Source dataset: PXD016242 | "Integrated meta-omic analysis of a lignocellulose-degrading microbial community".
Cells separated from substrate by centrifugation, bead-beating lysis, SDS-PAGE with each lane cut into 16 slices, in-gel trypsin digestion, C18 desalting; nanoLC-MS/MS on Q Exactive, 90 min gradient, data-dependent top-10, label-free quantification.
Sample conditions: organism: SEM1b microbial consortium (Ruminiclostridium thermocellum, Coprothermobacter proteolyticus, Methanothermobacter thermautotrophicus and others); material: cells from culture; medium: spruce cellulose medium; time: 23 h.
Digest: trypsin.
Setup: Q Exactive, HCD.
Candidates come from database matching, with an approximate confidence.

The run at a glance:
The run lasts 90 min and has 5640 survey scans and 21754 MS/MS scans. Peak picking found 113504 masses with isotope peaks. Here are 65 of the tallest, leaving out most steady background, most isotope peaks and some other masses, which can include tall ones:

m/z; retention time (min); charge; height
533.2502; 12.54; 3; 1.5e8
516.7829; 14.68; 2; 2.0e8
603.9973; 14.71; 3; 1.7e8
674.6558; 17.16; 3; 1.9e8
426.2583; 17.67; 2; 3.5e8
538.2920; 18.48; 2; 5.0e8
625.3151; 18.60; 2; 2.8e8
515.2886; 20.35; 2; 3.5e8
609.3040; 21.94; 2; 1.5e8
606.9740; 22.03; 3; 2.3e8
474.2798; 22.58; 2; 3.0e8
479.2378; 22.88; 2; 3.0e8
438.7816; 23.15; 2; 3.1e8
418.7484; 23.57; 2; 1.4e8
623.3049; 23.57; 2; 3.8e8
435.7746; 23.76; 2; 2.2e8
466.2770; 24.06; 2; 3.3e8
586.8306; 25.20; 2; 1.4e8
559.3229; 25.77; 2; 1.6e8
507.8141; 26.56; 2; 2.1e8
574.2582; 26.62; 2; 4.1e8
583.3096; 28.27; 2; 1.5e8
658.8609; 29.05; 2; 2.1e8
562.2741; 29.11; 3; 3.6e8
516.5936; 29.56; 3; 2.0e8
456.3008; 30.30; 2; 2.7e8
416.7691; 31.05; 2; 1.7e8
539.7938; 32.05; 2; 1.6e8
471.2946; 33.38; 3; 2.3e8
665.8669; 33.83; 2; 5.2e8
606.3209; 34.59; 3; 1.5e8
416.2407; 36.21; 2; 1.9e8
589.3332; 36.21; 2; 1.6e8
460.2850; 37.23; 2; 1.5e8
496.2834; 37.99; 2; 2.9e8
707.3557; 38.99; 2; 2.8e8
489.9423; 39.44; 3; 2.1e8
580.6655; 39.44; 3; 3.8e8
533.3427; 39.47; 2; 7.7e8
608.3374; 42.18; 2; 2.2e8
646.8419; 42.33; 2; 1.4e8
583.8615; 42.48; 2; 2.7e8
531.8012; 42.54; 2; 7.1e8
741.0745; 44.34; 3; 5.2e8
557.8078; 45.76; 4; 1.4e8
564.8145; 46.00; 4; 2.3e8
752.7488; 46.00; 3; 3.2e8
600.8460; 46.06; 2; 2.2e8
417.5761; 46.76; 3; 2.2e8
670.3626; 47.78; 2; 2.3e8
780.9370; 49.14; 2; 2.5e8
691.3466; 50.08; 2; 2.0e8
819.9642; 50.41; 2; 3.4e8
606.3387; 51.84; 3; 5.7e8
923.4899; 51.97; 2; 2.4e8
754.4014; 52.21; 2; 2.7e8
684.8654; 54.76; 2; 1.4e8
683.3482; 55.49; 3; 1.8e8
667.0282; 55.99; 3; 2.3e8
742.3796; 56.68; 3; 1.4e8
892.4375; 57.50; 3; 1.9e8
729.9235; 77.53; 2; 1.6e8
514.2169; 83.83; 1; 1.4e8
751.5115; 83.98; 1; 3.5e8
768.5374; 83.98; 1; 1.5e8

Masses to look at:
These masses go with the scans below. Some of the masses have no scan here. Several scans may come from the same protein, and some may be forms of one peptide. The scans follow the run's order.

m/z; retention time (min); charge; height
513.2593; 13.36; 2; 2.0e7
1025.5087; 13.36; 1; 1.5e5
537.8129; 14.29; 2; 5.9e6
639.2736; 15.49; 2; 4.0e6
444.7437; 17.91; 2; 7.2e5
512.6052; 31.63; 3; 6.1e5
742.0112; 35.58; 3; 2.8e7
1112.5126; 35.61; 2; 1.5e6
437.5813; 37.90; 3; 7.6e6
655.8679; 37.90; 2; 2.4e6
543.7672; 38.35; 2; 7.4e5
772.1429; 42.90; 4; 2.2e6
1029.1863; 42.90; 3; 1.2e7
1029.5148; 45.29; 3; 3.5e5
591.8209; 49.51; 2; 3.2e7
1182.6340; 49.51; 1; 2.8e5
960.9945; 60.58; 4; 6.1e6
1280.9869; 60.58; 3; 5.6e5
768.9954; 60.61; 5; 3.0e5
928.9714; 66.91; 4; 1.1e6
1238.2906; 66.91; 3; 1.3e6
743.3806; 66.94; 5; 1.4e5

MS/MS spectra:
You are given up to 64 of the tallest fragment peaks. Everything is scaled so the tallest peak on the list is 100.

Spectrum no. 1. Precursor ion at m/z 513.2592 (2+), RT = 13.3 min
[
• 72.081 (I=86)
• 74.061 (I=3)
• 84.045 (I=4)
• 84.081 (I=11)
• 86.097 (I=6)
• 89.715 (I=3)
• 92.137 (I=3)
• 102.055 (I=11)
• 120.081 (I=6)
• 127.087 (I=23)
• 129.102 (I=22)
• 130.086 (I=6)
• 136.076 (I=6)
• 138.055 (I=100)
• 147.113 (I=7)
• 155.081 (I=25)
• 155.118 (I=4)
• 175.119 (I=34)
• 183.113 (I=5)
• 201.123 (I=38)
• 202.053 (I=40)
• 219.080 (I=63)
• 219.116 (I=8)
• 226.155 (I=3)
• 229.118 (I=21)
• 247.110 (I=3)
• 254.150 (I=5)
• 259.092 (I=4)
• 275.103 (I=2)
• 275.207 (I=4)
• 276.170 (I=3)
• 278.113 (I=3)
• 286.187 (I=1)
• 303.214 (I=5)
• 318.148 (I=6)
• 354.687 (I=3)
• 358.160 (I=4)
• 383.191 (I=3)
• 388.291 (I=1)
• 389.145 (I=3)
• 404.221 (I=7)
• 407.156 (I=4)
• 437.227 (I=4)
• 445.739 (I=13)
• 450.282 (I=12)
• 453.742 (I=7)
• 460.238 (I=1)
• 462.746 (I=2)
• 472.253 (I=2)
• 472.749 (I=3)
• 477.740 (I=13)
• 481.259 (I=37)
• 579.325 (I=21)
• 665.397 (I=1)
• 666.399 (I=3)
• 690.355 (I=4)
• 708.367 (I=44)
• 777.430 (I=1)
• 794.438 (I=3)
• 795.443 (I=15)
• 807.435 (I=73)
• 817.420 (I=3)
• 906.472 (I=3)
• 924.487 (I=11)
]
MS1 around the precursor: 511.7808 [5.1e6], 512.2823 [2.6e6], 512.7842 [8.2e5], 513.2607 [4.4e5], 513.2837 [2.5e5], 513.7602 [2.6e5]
Fragment ions:
175.12 → y1 +R
303.21 → y2 +K
450.28 → y3 +F
579.33 → y4 +E
708.37 → y5 +E
354.69 → y5++
807.44 → y6 +V
404.22 → y6++
477.74 → y7++ +M[+15.9949]
219.08 → b2 +AM[+15.9949]
318.15 → b3 +V
286.19 → y2-NH3
690.36 → y5-H2O
445.74 → y7-CH4SO++
155.08 → b2-CH4SO
254.15 → b3-CH4SO
383.19 → b4-CH4SO
481.26 → p-CH4SO++
201.12 → int VE-CO
219.12 → int M[+15.9949]V-CO
229.12 → int VE
247.11 → int M[+15.9949]V
259.09 → int EE
276.17 → int FK
358.16 → int VEE
72.08 → immonium V
84.05 → immonium E-H2O
84.08 → immonium K-NH3
102.06 → immonium E
120.08 → immonium F
ID: AM[+15.9949]VEEFKR
Confidence: very strong, 99%

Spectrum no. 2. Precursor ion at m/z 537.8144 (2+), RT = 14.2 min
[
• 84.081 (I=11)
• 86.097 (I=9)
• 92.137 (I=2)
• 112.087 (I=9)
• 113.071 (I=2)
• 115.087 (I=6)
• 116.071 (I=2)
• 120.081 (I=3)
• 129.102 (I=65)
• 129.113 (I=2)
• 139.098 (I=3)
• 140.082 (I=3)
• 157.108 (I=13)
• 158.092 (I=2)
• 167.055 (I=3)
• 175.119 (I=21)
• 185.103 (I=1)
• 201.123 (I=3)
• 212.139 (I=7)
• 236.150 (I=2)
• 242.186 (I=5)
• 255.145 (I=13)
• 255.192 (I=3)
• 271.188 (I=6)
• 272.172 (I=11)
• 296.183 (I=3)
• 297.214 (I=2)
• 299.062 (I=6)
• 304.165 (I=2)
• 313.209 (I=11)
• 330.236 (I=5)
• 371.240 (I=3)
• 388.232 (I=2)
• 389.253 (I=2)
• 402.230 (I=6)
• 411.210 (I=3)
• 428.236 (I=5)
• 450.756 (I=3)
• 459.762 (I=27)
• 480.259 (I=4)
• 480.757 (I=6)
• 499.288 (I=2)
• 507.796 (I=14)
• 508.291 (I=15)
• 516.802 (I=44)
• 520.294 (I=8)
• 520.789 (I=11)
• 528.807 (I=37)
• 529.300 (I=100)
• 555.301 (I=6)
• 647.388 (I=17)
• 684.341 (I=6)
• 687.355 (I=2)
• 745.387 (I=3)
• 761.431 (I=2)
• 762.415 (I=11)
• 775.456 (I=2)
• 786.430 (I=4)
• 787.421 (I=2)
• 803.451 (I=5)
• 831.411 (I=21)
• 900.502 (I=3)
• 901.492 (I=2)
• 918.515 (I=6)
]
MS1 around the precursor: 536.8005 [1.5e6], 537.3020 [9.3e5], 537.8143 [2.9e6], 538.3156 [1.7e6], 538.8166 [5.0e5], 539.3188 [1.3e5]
Fragment ions:
175.12 → y1 +R
272.17 → y2 +P
371.24 → y3 +V
647.39 → y5 +YI
762.42 → y6 +D
918.52 → y7 +R
459.76 → y7++
313.21 → b2 +RR
428.24 → b3 +D
803.45 → b6 +YIV
402.23 → b6++
900.50 → b7 +P
450.76 → b7++
157.11 → y1-H2O
158.09 → y1-NH3
255.15 → y2-NH3
745.39 → y6-NH3
901.49 → y7-NH3
296.18 → b2-NH3
411.21 → b3-NH3
687.36 → b5-NH3
786.43 → b6-NH3
129.11 → a1
775.46 → a6
528.81 → p-H2O++
529.30 → p-NH3++
86.10 → immonium L/I
112.09 → immonium R-NH3
ID: RRDYIVPR
Confidence: very strong, 99%
Probable second peptide in the scan: LKFESGVHR [z=2] - b2 242.19, b3 389.25, y5 555.30, y6 684.34, y7 831.41

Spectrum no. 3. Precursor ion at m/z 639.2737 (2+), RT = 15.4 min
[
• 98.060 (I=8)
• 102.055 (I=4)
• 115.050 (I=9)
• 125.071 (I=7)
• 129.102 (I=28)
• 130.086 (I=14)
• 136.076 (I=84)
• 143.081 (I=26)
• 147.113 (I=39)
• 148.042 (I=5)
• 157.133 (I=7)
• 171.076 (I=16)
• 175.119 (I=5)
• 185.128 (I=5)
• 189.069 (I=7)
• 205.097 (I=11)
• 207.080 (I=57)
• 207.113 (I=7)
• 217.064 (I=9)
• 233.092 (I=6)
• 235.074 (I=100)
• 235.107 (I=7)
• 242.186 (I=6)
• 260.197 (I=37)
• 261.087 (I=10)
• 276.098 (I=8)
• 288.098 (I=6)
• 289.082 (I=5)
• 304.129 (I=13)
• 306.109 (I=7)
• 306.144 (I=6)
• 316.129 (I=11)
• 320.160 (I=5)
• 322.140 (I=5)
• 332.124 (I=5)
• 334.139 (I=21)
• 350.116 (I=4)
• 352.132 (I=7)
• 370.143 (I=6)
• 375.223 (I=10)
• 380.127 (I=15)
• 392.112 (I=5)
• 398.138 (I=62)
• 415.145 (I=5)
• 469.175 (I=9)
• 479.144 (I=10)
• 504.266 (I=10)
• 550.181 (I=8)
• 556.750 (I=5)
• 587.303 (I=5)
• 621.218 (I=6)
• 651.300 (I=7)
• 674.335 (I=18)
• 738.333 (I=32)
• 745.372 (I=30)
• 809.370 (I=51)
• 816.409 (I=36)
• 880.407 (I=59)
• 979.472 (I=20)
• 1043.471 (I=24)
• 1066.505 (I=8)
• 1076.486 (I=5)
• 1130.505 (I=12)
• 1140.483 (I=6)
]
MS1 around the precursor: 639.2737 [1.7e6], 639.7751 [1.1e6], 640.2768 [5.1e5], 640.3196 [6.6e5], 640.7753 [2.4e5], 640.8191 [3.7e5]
Fragment ions:
147.11 → y1 +K
260.20 → y2 +I
375.22 → y3 +D
504.27 → y4 +E
651.30 → y5 +M[+15.9949]
738.33 → y6 +S
809.37 → y7 +A
880.41 → y8 +A
1043.47 → y9 +Y
1130.51 → y10 +S
235.07 → b2 +M[+15.9949]S
398.14 → b3 +Y
469.18 → b4 +A
129.10 → y1-H2O
130.09 → y1-NH3
242.19 → y2-H2O
587.30 → y5-CH4SO
674.34 → y6-CH4SO
745.37 → y7-CH4SO
816.41 → y8-CH4SO
979.47 → y9-CH4SO
1066.51 → y10-CH4SO
556.75 → y10-H2O++
171.08 → b2-CH4SO
217.06 → b2-H2O
334.14 → b3-CH4SO
380.13 → b3-H2O
207.08 → a2
370.14 → a3
143.08 → int AA
207.11 → int YA-CO
235.11 → int YA
304.13 → int SYA-H2O
306.11 → int ASM[+15.9949]
306.14 → int YAA
322.14 → int SYA
392.11 → int M[+15.9949]ED
479.14 → int SM[+15.9949]ED
102.06 → immonium E
136.08 → immonium Y
ID: M[+15.9949]SYAASM[+15.9949]EDIK
Confidence: very strong, 99%

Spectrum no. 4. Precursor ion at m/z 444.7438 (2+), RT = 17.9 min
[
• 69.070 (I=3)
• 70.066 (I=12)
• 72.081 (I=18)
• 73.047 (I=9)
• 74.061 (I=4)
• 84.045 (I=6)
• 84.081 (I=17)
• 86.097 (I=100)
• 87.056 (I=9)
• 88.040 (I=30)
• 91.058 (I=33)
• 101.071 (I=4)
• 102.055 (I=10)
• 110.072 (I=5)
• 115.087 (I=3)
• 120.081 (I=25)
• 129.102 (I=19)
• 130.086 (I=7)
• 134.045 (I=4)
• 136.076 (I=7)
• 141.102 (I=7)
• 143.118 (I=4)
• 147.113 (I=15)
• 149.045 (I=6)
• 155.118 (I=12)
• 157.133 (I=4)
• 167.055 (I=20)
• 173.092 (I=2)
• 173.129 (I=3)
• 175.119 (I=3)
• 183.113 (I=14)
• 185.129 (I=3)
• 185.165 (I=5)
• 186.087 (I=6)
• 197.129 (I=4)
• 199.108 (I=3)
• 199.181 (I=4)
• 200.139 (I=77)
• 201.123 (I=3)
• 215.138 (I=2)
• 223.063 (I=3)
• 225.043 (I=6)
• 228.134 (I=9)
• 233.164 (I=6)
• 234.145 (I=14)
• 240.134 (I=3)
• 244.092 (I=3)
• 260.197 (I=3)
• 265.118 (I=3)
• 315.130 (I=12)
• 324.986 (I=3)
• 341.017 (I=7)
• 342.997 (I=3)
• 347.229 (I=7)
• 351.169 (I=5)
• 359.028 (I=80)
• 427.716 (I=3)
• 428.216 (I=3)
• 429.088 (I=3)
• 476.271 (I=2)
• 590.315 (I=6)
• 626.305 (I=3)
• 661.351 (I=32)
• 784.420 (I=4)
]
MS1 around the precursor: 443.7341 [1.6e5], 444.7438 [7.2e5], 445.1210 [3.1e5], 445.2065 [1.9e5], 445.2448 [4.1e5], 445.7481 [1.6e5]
Fragment ions:
147.11 → y1 +K
234.15 → y2 +S
347.23 → y3 +L
476.27 → y4 +E
590.32 → y5 +N
661.35 → y6 +A
228.13 → b2 +NI
129.10 → y1-H2O
130.09 → y1-NH3
87.06 → a1
200.14 → a2
315.13 → int ANE
428.22 → int IANE
84.05 → immonium E-H2O
84.08 → immonium K-NH3
86.10 → immonium L/I
102.06 → immonium E
ID: NIANELSK
Confidence: very strong, 99%

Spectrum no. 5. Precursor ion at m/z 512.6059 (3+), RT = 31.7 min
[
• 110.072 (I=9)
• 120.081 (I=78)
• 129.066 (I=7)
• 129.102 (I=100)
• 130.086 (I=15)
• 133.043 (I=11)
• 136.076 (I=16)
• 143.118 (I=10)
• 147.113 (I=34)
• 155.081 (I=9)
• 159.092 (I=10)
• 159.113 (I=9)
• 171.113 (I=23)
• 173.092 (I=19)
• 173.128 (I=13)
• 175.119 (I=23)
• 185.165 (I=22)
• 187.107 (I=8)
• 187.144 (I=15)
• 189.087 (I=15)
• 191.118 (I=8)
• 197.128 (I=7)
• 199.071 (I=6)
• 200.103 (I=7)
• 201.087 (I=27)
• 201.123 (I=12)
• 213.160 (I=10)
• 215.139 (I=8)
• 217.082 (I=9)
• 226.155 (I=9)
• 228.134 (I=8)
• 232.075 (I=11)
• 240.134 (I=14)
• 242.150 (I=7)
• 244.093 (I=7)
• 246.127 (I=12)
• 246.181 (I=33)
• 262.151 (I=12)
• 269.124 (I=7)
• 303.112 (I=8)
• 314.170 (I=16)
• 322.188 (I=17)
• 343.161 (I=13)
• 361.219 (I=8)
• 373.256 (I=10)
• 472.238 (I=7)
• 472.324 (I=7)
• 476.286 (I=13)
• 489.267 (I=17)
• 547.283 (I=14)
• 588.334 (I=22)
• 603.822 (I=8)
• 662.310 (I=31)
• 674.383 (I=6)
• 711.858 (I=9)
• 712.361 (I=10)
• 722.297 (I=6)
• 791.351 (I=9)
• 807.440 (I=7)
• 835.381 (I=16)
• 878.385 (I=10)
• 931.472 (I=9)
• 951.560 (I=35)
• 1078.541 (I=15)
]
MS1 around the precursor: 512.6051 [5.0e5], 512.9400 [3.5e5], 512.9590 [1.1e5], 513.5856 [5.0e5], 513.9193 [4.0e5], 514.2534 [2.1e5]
Fragment ions:
147.11 → y1 +K
246.18 → y2 +V
489.27 → y4 +QD
588.33 → y5 +V
931.47 → y8 +DDI
1078.54 → y9 +F
603.82 → y10++ +K
711.86 → y12++ +SE
201.12 → b2 +IS
835.38 → b7
129.10 → y1-H2O
130.09 → y1-NH3
472.24 → y4-NH3
173.13 → a2
343.16 → int VQD
120.08 → immonium F
712.36 → y12++ isotope
ID: ISEKFDDIVQDVK
Confidence: very strong, 99%

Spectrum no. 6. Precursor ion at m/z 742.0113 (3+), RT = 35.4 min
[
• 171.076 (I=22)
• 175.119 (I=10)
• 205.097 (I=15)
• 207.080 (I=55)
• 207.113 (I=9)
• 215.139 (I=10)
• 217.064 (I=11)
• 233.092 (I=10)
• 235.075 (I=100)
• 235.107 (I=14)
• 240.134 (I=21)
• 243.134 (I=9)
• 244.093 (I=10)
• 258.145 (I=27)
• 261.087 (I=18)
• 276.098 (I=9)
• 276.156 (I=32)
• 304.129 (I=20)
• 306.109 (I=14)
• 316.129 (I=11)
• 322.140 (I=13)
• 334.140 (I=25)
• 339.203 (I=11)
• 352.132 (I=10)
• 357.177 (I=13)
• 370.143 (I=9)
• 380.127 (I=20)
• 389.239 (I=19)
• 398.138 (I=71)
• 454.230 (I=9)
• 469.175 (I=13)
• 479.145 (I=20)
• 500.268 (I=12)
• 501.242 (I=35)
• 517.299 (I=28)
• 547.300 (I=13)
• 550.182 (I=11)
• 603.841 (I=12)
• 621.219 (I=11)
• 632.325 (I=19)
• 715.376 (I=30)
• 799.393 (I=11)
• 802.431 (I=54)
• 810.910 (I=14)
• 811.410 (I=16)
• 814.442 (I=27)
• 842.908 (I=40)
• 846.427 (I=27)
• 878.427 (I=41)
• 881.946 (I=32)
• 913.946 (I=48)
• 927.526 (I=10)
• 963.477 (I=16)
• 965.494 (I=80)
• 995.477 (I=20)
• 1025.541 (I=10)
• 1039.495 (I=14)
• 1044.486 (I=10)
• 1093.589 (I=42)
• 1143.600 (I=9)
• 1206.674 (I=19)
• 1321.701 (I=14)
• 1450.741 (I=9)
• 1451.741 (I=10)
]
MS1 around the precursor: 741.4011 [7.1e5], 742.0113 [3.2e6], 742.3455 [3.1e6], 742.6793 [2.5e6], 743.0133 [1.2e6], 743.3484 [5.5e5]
Against scan 3, this peptide measures about 946.48 Da heavier. Recurring here: scan 3's b2, b3 and b4. Shifted by that mass: that scan's y1 to 1093.59 (y9 here), y2 to 1206.67 (y10 here), y3 to 1321.70 (y11 here), y4 to 1450.74 (y12 here).
Fragment ions:
276.16 → y2 +EK
389.24 → y3 +L
517.30 → y4 +Q
632.33 → y5 +D
802.43 → y7 +GL
965.49 → y8 +Y
1093.59 → y9 +K
547.30 → y9++
1206.67 → y10 +I
603.84 → y10++
1321.70 → y11 +D
1450.74 → y12 +E
799.39 → y13++ +M[+15.9949]
842.91 → y14++ +S
878.43 → y15++ +A
913.95 → y16++ +A
995.48 → y17++ +Y
235.08 → b2 +M[+15.9949]S
398.14 → b3 +Y
469.18 → b4 +A
258.15 → y2-H2O
500.27 → y4-NH3
810.91 → y14-CH4SO++
846.43 → y15-CH4SO++
881.95 → y16-CH4SO++
963.48 → y17-CH4SO++
171.08 → b2-CH4SO
217.06 → b2-H2O
334.14 → b3-CH4SO
380.13 → b3-H2O
207.08 → a2
370.14 → a3
207.11 → int YA-CO
215.14 → int LE-CO
235.11 → int YA
243.13 → int LE
244.09 → int DQ
304.13 → int SYA-H2O
306.11 → int ASM[+15.9949]
322.14 → int SYA
357.18 → int LDQ
479.15 → int SM[+15.9949]ED
811.41 → y14-CH4SO++ isotope
1451.74 → y12 isotope
ID: M[+15.9949]SYAASM[+15.9949]EDIKYGLDQLEK
Confidence: very strong, 99%

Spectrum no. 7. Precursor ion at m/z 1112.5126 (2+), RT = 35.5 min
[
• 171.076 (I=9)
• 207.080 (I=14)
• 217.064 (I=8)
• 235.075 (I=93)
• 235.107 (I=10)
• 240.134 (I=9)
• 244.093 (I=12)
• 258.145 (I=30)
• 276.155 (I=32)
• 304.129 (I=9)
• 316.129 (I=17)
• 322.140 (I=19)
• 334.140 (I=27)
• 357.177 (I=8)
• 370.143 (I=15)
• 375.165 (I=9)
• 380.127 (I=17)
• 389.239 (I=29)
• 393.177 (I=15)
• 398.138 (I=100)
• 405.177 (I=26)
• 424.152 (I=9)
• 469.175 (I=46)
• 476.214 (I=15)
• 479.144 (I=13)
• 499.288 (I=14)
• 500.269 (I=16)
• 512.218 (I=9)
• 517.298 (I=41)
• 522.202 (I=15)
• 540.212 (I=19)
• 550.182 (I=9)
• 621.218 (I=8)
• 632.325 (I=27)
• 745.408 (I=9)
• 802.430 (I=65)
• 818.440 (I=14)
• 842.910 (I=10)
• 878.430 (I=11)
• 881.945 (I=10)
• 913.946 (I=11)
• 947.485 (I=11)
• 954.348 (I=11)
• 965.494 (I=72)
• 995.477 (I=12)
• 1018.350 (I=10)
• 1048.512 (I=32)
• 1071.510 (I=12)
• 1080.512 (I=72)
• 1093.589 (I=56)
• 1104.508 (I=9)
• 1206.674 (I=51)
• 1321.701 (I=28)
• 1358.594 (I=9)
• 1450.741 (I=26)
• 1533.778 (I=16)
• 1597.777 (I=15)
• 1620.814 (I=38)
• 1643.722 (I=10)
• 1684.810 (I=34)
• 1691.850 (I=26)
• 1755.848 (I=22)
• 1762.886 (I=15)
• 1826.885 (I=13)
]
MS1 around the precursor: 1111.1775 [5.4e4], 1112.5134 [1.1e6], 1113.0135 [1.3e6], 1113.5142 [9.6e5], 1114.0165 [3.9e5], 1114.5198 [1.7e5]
The same neutral mass as scan 6, in a different charge state and at about the same time. Shared peaks include that scan's y9, y10, y11, y12, y14++, y15++, y16++ and y17++.
Fragment ions:
276.16 → y2 +EK
389.24 → y3 +L
517.30 → y4 +Q
632.33 → y5 +D
745.41 → y6 +L
802.43 → y7 +G
965.49 → y8 +Y
1093.59 → y9 +K
1206.67 → y10 +I
1321.70 → y11 +D
1450.74 → y12 +E
1597.78 → y13 +M[+15.9949]
1684.81 → y14 +S
842.91 → y14++
1755.85 → y15 +A
878.43 → y15++
1826.89 → y16 +A
913.95 → y16++
995.48 → y17++ +Y
235.08 → b2 +M[+15.9949]S
398.14 → b3 +Y
469.18 → b4 +A
540.21 → b5 +A
1018.35 → b9
258.15 → y2-H2O
499.29 → y4-H2O
500.27 → y4-NH3
947.49 → y8-H2O
1533.78 → y13-CH4SO
1620.81 → y14-CH4SO
1691.85 → y15-CH4SO
1762.89 → y16-CH4SO
881.95 → y16-CH4SO++
171.08 → b2-CH4SO
217.06 → b2-H2O
334.14 → b3-CH4SO
380.13 → b3-H2O
405.18 → b4-CH4SO
476.21 → b5-CH4SO
522.20 → b5-H2O
954.35 → b9-CH4SO
1358.59 → b12-CH4SO
1643.72 → b15-CH4SO
207.08 → a2
370.14 → a3
512.22 → a5
1080.51 → p-CH4SO++
235.11 → int YA
244.09 → int DQ
304.13 → int SYA-H2O
322.14 → int SYA
357.18 → int LDQ
393.18 → int SYAA
479.14 → int SM[+15.9949]ED
ID: M[+15.9949]SYAASM[+15.9949]EDIKYGLDQLEK
Confidence: very strong, 99%

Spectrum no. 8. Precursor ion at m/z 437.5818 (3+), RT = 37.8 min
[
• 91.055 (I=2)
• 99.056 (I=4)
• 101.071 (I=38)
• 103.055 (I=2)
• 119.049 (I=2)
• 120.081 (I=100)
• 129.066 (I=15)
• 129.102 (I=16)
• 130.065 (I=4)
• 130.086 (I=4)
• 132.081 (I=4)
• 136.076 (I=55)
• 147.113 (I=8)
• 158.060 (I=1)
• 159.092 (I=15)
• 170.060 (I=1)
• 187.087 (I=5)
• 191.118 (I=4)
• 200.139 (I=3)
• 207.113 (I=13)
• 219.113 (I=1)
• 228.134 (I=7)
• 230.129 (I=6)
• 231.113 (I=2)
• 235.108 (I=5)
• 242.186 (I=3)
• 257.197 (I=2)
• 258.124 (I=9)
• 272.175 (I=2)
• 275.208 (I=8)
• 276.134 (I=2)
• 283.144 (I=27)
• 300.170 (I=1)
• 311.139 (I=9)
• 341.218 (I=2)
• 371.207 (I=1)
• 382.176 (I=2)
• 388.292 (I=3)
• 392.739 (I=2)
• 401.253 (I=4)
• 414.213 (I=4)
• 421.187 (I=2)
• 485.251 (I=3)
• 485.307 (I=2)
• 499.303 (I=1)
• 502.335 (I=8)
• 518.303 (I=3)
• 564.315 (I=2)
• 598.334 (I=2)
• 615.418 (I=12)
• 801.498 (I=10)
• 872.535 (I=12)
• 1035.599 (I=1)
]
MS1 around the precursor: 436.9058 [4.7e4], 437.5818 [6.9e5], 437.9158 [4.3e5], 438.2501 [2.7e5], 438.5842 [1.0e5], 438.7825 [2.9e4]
Fragment ions:
147.11 → y1 +K
275.21 → y2 +K
388.29 → y3 +I
502.34 → y4 +N
615.42 → y5 +L
801.50 → y6 +W
401.25 → y6++
872.54 → y7 +A
1035.60 → y8 +Y
518.30 → y8++
129.07 → b2 +GA
276.13 → b3 +F
129.10 → y1-H2O
130.09 → y1-NH3
257.20 → y2-H2O
485.31 → y4-NH3
392.74 → y6-NH3++
258.12 → b3-H2O
421.19 → b4-H2O
101.07 → a2
191.12 → int AF-CO
200.14 → int LN-CO
207.11 → int YA-CO
219.11 → int AF
228.13 → int LN
235.11 → int YA
242.19 → int IK
272.18 → int WL-CO
283.14 → int FY-CO
300.17 → int WL
311.14 → int FY
341.22 → int LNI
371.21 → int AWL
382.18 → int AFY
414.21 → int WLN
485.25 → int AWLN
120.08 → immonium F
136.08 → immonium Y
159.09 → immonium W
ID: GAFYAWLNIKK
Confidence: very strong, 99%

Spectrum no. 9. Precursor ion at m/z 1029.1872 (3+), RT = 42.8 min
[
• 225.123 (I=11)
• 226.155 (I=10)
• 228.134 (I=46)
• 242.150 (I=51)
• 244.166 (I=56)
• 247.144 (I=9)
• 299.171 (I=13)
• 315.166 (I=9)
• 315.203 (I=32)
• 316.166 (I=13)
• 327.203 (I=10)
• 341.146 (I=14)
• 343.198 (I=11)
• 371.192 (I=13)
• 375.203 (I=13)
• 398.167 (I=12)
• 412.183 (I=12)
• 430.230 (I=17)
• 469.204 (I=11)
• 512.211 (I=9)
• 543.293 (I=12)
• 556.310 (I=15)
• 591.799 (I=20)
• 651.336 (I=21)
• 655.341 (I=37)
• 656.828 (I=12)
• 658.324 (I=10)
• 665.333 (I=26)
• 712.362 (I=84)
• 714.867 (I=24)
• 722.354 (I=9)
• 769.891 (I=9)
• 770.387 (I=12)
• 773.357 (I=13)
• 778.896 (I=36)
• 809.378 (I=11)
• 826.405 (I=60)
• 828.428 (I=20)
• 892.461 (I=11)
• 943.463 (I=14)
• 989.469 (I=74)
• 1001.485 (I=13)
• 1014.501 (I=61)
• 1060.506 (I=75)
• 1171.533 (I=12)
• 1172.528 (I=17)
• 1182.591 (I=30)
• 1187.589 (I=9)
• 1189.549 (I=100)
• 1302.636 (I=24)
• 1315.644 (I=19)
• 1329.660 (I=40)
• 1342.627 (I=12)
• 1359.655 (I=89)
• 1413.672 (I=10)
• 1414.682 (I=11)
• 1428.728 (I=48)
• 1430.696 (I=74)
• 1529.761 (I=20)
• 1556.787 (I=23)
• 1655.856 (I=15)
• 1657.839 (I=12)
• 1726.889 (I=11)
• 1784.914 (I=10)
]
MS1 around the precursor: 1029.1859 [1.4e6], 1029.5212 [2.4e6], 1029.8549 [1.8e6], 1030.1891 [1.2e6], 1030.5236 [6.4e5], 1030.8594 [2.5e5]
Fragment ions:
244.17 → y2 +PK
315.20 → y3 +A
430.23 → y4 +D
655.34 → y6 +PQ
712.36 → y7 +G
826.41 → y8 +N
989.47 → y9 +Y
1060.51 → y10 +A
1189.55 → y11 +E
1302.64 → y12 +I
1359.66 → y13 +G
1430.70 → y14 +A
1529.76 → y15 +V
242.15 → b2 +LQ
343.20 → b3 +T
556.31 → b5 +NV
943.46 → b8 +YSH
1014.50 → b9 +A
1182.59 → b11 +PA
591.80 → b11++
1329.66 → b12 +F
665.33 → b12++
1428.73 → b13 +V
714.87 → b13++
1556.79 → b14 +Q
778.90 → b14++
1655.86 → b15 +V
828.43 → b15++
1726.89 → b16 +A
892.46 → b17++ +G
1187.59 → b22++
226.16 → y2-H2O
809.38 → y8-NH3
1171.53 → y11-H2O
1172.53 → y11-NH3
1342.63 → y13-NH3
1413.67 → y14-NH3
225.12 → b2-NH3
769.89 → b14-H2O++
770.39 → b14-NH3++
228.13 → int VQ
247.14 → int FV
299.17 → int QVA
315.17 → int TNV
316.17 → int PAF
327.20 → int VQV
341.15 → int PQD
371.19 → int AGIE
375.20 → int FVQ
398.17 → int GPQD
412.18 → int PQDA
543.29 → int PAFVQ
1414.68 → y14-NH3 isotope
ID: LQTNVYSHAPAFVQVAGIEAYNGPQDAPK
Confidence: very strong, 99%

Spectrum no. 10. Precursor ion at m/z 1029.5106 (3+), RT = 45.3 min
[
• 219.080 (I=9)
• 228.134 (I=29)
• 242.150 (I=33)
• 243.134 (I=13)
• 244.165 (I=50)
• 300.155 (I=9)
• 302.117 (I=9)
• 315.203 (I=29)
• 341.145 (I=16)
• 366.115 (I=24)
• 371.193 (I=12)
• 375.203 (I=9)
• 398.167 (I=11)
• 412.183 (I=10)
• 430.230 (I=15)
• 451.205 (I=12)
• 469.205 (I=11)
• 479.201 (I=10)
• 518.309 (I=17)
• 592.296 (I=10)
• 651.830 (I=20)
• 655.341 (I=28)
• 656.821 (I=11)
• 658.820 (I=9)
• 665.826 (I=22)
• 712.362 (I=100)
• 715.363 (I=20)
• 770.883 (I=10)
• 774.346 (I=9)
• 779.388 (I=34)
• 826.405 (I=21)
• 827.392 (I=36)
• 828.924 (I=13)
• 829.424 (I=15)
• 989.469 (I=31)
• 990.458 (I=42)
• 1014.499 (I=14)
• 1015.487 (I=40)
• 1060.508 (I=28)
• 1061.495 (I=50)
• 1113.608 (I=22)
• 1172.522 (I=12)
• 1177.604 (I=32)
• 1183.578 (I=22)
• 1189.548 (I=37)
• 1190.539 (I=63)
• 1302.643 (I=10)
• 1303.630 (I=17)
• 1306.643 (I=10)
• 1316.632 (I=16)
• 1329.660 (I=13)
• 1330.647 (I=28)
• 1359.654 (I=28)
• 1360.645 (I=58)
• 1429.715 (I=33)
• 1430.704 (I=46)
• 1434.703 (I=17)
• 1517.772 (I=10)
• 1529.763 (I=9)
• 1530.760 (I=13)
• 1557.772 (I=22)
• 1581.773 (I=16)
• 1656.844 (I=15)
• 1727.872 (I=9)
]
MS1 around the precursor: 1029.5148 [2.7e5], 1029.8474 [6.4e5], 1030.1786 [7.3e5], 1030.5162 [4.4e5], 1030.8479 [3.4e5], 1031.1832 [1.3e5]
Relative to scan 9, the neutral mass is about 0.97 Da heavier. Recurring here: scan 9's y8, y9, y10, y11, y12, y13, y14 and y15. Shifted by that mass, divided by the ion's charge: that scan's b9 to 1015.49, b11 to 1183.58, b11++ to 592.30, b12 to 1330.65, b12++ to 665.83.
Fragment ions:
244.17 → y2 +PK
315.20 → y3 +A
430.23 → y4 +D
655.34 → y6 +PQ
712.36 → y7 +G
826.41 → y8 +N
989.47 → y9 +Y
1060.51 → y10 +A
1189.55 → y11 +E
1302.64 → y12 +I
1359.65 → y13 +G
1430.70 → y14 +A
1529.76 → y15 +V
829.42 → y16++ +Q
243.13 → b2 +LQ[+0.9840]
1015.49 → b9
1183.58 → b11 +PA
592.30 → b11++
1330.65 → b12 +F
665.83 → b12++
1429.72 → b13 +V
715.36 → b13++
1557.77 → b14 +Q
779.39 → b14++
1656.84 → b15 +V
828.92 → b15++
1727.87 → b16 +A
1172.52 → y11-NH3
1306.64 → y25-NH3++
656.82 → b12-H2O++
770.88 → b14-NH3++
228.13 → int VQ
242.15 → int AGI
300.16 → int GIE
341.15 → int PQD
371.19 → int AGIE
375.20 → int FVQ
398.17 → int GPQD
412.18 → int PQDA
1530.76 → y15 isotope
ID: LQ[+0.9840]TNVYSHAPAFVQVAGIEAYNGPQDAPK
Confidence: weak, 55%
Could also be: LQTN[+0.9840]VYSHAPAFVQVAGIEAYNGPQDAPK (weak, 40%)

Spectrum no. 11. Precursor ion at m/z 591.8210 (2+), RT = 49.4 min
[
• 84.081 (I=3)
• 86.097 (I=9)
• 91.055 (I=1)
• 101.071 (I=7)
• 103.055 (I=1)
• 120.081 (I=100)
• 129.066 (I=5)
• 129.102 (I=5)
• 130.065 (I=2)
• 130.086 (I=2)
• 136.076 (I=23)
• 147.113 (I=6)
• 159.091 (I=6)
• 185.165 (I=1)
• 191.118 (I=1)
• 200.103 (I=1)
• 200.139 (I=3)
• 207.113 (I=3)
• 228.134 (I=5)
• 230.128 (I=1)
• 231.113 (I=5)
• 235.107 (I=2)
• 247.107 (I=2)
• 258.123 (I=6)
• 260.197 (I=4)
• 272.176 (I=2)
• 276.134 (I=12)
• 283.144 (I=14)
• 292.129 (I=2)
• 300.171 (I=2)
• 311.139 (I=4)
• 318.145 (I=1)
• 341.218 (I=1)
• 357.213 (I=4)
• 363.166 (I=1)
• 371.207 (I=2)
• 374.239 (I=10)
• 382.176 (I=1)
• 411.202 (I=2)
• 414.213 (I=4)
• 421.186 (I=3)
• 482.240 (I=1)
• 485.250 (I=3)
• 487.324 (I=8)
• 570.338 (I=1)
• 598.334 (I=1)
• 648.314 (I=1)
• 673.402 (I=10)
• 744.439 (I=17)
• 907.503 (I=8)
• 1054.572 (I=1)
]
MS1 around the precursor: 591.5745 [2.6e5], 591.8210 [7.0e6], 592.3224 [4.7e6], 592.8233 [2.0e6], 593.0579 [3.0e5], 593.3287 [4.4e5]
Compared with scan 8, the neutral mass is about 128.10 Da lighter. The peaks in common include that scan's b2, b3 and y1. Moved by the same mass: scan 8's y3 to 260.20 (y2 here), y4 to 374.24 (y3 here), y5 to 487.32 (y4 here), y6 to 673.40 (y5 here), y7 to 744.44 (y6 here).
Fragment ions:
147.11 → y1 +K
260.20 → y2 +I
374.24 → y3 +N
487.32 → y4 +L
673.40 → y5 +W
744.44 → y6 +A
907.50 → y7 +Y
1054.57 → y8 +F
129.07 → b2 +GA
276.13 → b3 +F
129.10 → y1-H2O
130.09 → y1-NH3
357.21 → y3-NH3
258.12 → b3-H2O
421.19 → b4-H2O
101.07 → a2
200.14 → int LN-CO
207.11 → int YA-CO
228.13 → int LN
235.11 → int YA
272.18 → int WL-CO
283.14 → int FY-CO
300.17 → int WL
311.14 → int FY
341.22 → int LNI
371.21 → int AWL
382.18 → int AFY
414.21 → int WLN
485.25 → int AWLN
84.08 → immonium K-NH3
86.10 → immonium L/I
120.08 → immonium F
136.08 → immonium Y
159.09 → immonium W
ID: GAFYAWLNIK
Confidence: very strong, 99%

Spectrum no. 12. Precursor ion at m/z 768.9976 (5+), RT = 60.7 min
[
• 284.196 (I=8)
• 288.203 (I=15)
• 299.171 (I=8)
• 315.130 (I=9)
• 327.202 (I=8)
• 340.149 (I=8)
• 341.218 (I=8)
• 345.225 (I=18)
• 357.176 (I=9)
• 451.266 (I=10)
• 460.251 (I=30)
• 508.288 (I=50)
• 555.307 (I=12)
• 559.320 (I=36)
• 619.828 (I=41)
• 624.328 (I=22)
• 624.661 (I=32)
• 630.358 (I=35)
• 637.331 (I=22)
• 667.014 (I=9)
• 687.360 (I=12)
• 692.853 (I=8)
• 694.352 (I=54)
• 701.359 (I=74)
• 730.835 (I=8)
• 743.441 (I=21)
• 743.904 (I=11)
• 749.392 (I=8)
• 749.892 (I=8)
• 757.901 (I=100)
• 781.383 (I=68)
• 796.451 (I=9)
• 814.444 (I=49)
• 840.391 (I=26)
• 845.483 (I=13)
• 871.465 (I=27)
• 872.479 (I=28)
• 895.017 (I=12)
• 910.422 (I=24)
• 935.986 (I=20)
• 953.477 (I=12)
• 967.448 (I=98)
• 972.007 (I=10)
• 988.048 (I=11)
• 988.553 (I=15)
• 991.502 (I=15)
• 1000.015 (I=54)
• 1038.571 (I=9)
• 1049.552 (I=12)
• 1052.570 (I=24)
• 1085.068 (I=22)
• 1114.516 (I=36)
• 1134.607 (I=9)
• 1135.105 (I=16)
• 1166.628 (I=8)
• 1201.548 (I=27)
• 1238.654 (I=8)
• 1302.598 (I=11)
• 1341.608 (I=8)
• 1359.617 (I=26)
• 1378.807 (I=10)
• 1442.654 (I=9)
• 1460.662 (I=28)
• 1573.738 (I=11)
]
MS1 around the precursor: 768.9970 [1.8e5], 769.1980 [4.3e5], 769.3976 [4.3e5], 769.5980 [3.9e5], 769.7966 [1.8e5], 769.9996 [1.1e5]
Fragment ions:
288.20 → y2 +LR
451.27 → y3 +Y
508.29 → y4 +G
637.33 → y5 +E
694.35 → y6 +G
781.38 → y7 +S
910.42 → y8 +E
967.45 → y9 +G
1114.52 → y10 +F
1201.55 → y11 +S
1302.60 → y12 +T
1359.62 → y13 +G
1460.66 → y14 +T
730.84 → y14++
1573.74 → y15 +L
1038.57 → b9
555.31 → b10++ +A
1238.65 → b11 +E
619.83 → b11++
701.36 → b12++ +Y
757.90 → b13++ +L
814.44 → b14++ +L
871.47 → b15++ +N
935.99 → b16++ +E
624.33 → b16+++
1000.02 → b18++ +AG
667.01 → b18+++
1049.55 → b19++ +V
1085.07 → b20++ +A
1134.61 → b21++ +V
1341.61 → y13-H2O
1442.65 → y14-H2O
692.85 → b12-NH3++
749.39 → b13-NH3++
991.50 → b18-NH3++
284.20 → int AVL
299.17 → int AGVA
315.13 → int NEA
327.20 → int GVAV
341.22 → int LLN
357.18 → int LNE
624.66 → b16+++ isotope
749.89 → b13-NH3++ isotope
1135.11 → b21++ isotope
ID: KLNRPSNEVAEYLLNEAGVAVLTGTSFGESGEGYLR
Confidence: very strong, 99%

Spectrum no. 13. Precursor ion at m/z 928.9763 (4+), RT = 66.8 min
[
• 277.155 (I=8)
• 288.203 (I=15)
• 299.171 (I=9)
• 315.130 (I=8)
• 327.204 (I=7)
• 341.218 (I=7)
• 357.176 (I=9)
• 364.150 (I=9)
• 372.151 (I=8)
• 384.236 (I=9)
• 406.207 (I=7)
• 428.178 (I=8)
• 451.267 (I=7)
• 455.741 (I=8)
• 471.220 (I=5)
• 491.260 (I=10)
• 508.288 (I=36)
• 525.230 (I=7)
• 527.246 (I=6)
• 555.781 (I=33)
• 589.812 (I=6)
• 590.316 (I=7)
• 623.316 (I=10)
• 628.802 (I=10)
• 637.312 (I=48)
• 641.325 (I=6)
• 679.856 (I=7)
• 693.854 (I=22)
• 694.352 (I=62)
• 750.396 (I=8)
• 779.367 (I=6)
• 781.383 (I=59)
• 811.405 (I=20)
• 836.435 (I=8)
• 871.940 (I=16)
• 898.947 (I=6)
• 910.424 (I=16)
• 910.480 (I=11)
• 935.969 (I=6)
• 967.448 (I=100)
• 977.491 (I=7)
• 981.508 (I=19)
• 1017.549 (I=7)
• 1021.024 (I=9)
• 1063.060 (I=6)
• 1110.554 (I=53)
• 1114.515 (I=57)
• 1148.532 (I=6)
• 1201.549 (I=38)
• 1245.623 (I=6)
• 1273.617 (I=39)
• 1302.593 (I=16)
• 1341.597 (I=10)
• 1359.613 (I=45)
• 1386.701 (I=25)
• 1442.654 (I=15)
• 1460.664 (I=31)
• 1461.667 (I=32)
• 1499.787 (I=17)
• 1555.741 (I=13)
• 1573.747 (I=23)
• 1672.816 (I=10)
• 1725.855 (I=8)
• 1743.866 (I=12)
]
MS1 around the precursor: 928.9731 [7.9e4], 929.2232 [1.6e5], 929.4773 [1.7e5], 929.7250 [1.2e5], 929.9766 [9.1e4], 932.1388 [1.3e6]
Compared with scan 12, this peptide measures about 128.08 Da lighter. Shared peaks include that scan's y8, y9, y10, y11, y12, y13, y14 and y15. Moved by the same mass, divided by the ion's charge: that scan's b9 to 910.48 (b8 here), b10++ to 491.26 (b9++ here), b11 to 1110.55 (b10 here), b11++ to 555.78 (b10++ here), b12++ to 637.31 (b11++ here).
Fragment ions:
288.20 → y2 +LR
451.27 → y3 +Y
508.29 → y4 +G
694.35 → y6 +GE
781.38 → y7 +S
910.42 → y8 +E
967.45 → y9 +G
1114.52 → y10 +F
1201.55 → y11 +S
1302.59 → y12 +T
1359.61 → y13 +G
1460.66 → y14 +T
1573.75 → y15 +L
1672.82 → y16 +V
1743.87 → y17 +A
384.24 → b3 +LNR
811.41 → b7
406.21 → b7++
910.48 → b8 +V
455.74 → b8++
981.51 → b9 +A
491.26 → b9++
1110.55 → b10 +E
555.78 → b10++
1273.62 → b11 +Y
637.31 → b11++
1386.70 → b12 +L
693.85 → b12++
1499.79 → b13 +L
750.40 → b13++
871.94 → b15++ +NE
935.97 → b17++ +AG
1021.02 → b19++ +VA
1341.60 → y13-H2O
1442.65 → y14-H2O
1555.74 → y15-H2O
628.80 → b11-NH3++
1725.86 → b15-NH3
898.95 → b16-NH3++
1245.62 → a11
277.16 → int YL
299.17 → int AGVA
315.13 → int NEA
327.20 → int GVAV
341.22 → int LLN
357.18 → int LNE
364.15 → int AEY
372.15 → int NEAG
428.18 → int PSNE
527.25 → int PSNEV
1461.67 → y14 isotope
ID: LNRPSNEVAEYLLNEAGVAVLTGTSFGESGEGYLR
Confidence: strong, 90%

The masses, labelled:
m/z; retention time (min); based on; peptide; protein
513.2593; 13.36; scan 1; AM[+15.9949]VEEFKR; Aminotransferase (B5Y9Q5)
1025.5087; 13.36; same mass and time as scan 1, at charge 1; AM[+15.9949]VEEFKR; Aminotransferase (B5Y9Q5)
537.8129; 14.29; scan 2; RRDYIVPR; Aminotransferase (B5Y9Q5)
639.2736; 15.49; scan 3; M[+15.9949]SYAASM[+15.9949]EDIK; Aminotransferase (B5Y9Q5)
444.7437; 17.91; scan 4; NIANELSK; YD repeat-containing protein (A3DKE8)
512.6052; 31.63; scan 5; ISEKFDDIVQDVK; YD repeat-containing protein (A3DKE8)
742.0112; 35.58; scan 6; M[+15.9949]SYAASM[+15.9949]EDIKYGLDQLEK; Aminotransferase (B5Y9Q5)
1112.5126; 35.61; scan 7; M[+15.9949]SYAASM[+15.9949]EDIKYGLDQLEK; Aminotransferase (B5Y9Q5)
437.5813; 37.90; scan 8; GAFYAWLNIKK; Aminotransferase (B5Y9Q5)
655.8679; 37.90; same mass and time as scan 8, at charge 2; GAFYAWLNIKK; Aminotransferase (B5Y9Q5)
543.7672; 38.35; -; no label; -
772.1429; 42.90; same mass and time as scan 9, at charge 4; LQTNVYSHAPAFVQVAGIEAYNGPQDAPK; Aminotransferase (B5Y9Q5)
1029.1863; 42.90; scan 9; LQTNVYSHAPAFVQVAGIEAYNGPQDAPK; Aminotransferase (B5Y9Q5)
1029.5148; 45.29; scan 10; LQ[+0.9840]TNVYSHAPAFVQVAGIEAYNGPQDAPK (site uncertain); Aminotransferase (B5Y9Q5)
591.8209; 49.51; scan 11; GAFYAWLNIK; Aminotransferase (B5Y9Q5)
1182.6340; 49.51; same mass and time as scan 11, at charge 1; GAFYAWLNIK; Aminotransferase (B5Y9Q5)
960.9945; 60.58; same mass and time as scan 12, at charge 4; KLNRPSNEVAEYLLNEAGVAVLTGTSFGESGEGYLR; Aminotransferase (B5Y9Q5)
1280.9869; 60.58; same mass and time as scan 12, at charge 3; KLNRPSNEVAEYLLNEAGVAVLTGTSFGESGEGYLR; Aminotransferase (B5Y9Q5)
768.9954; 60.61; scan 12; KLNRPSNEVAEYLLNEAGVAVLTGTSFGESGEGYLR; Aminotransferase (B5Y9Q5)
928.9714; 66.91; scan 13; LNRPSNEVAEYLLNEAGVAVLTGTSFGESGEGYLR; Aminotransferase (B5Y9Q5)
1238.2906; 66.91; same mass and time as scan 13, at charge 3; LNRPSNEVAEYLLNEAGVAVLTGTSFGESGEGYLR; Aminotransferase (B5Y9Q5)
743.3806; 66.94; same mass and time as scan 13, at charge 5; LNRPSNEVAEYLLNEAGVAVLTGTSFGESGEGYLR; Aminotransferase (B5Y9Q5)

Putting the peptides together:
- Scans 1, 2, 3, 6, 7, 8, 9, 10, 11, 12 and 13: 9 peptides of Aminotransferase (COPRO5265_1194, B5Y9Q5, Coprothermobacter proteolyticus). These scans cover residues 262-306 and 320-384 of its 391 residues.
- Scans 4 and 5: 2 peptides of YD repeat-containing protein (Cthe_3232, A3DKE8, Acetivibrio thermocellus). These scans cover residues 20-32 and 61-68 of its 1669 residues.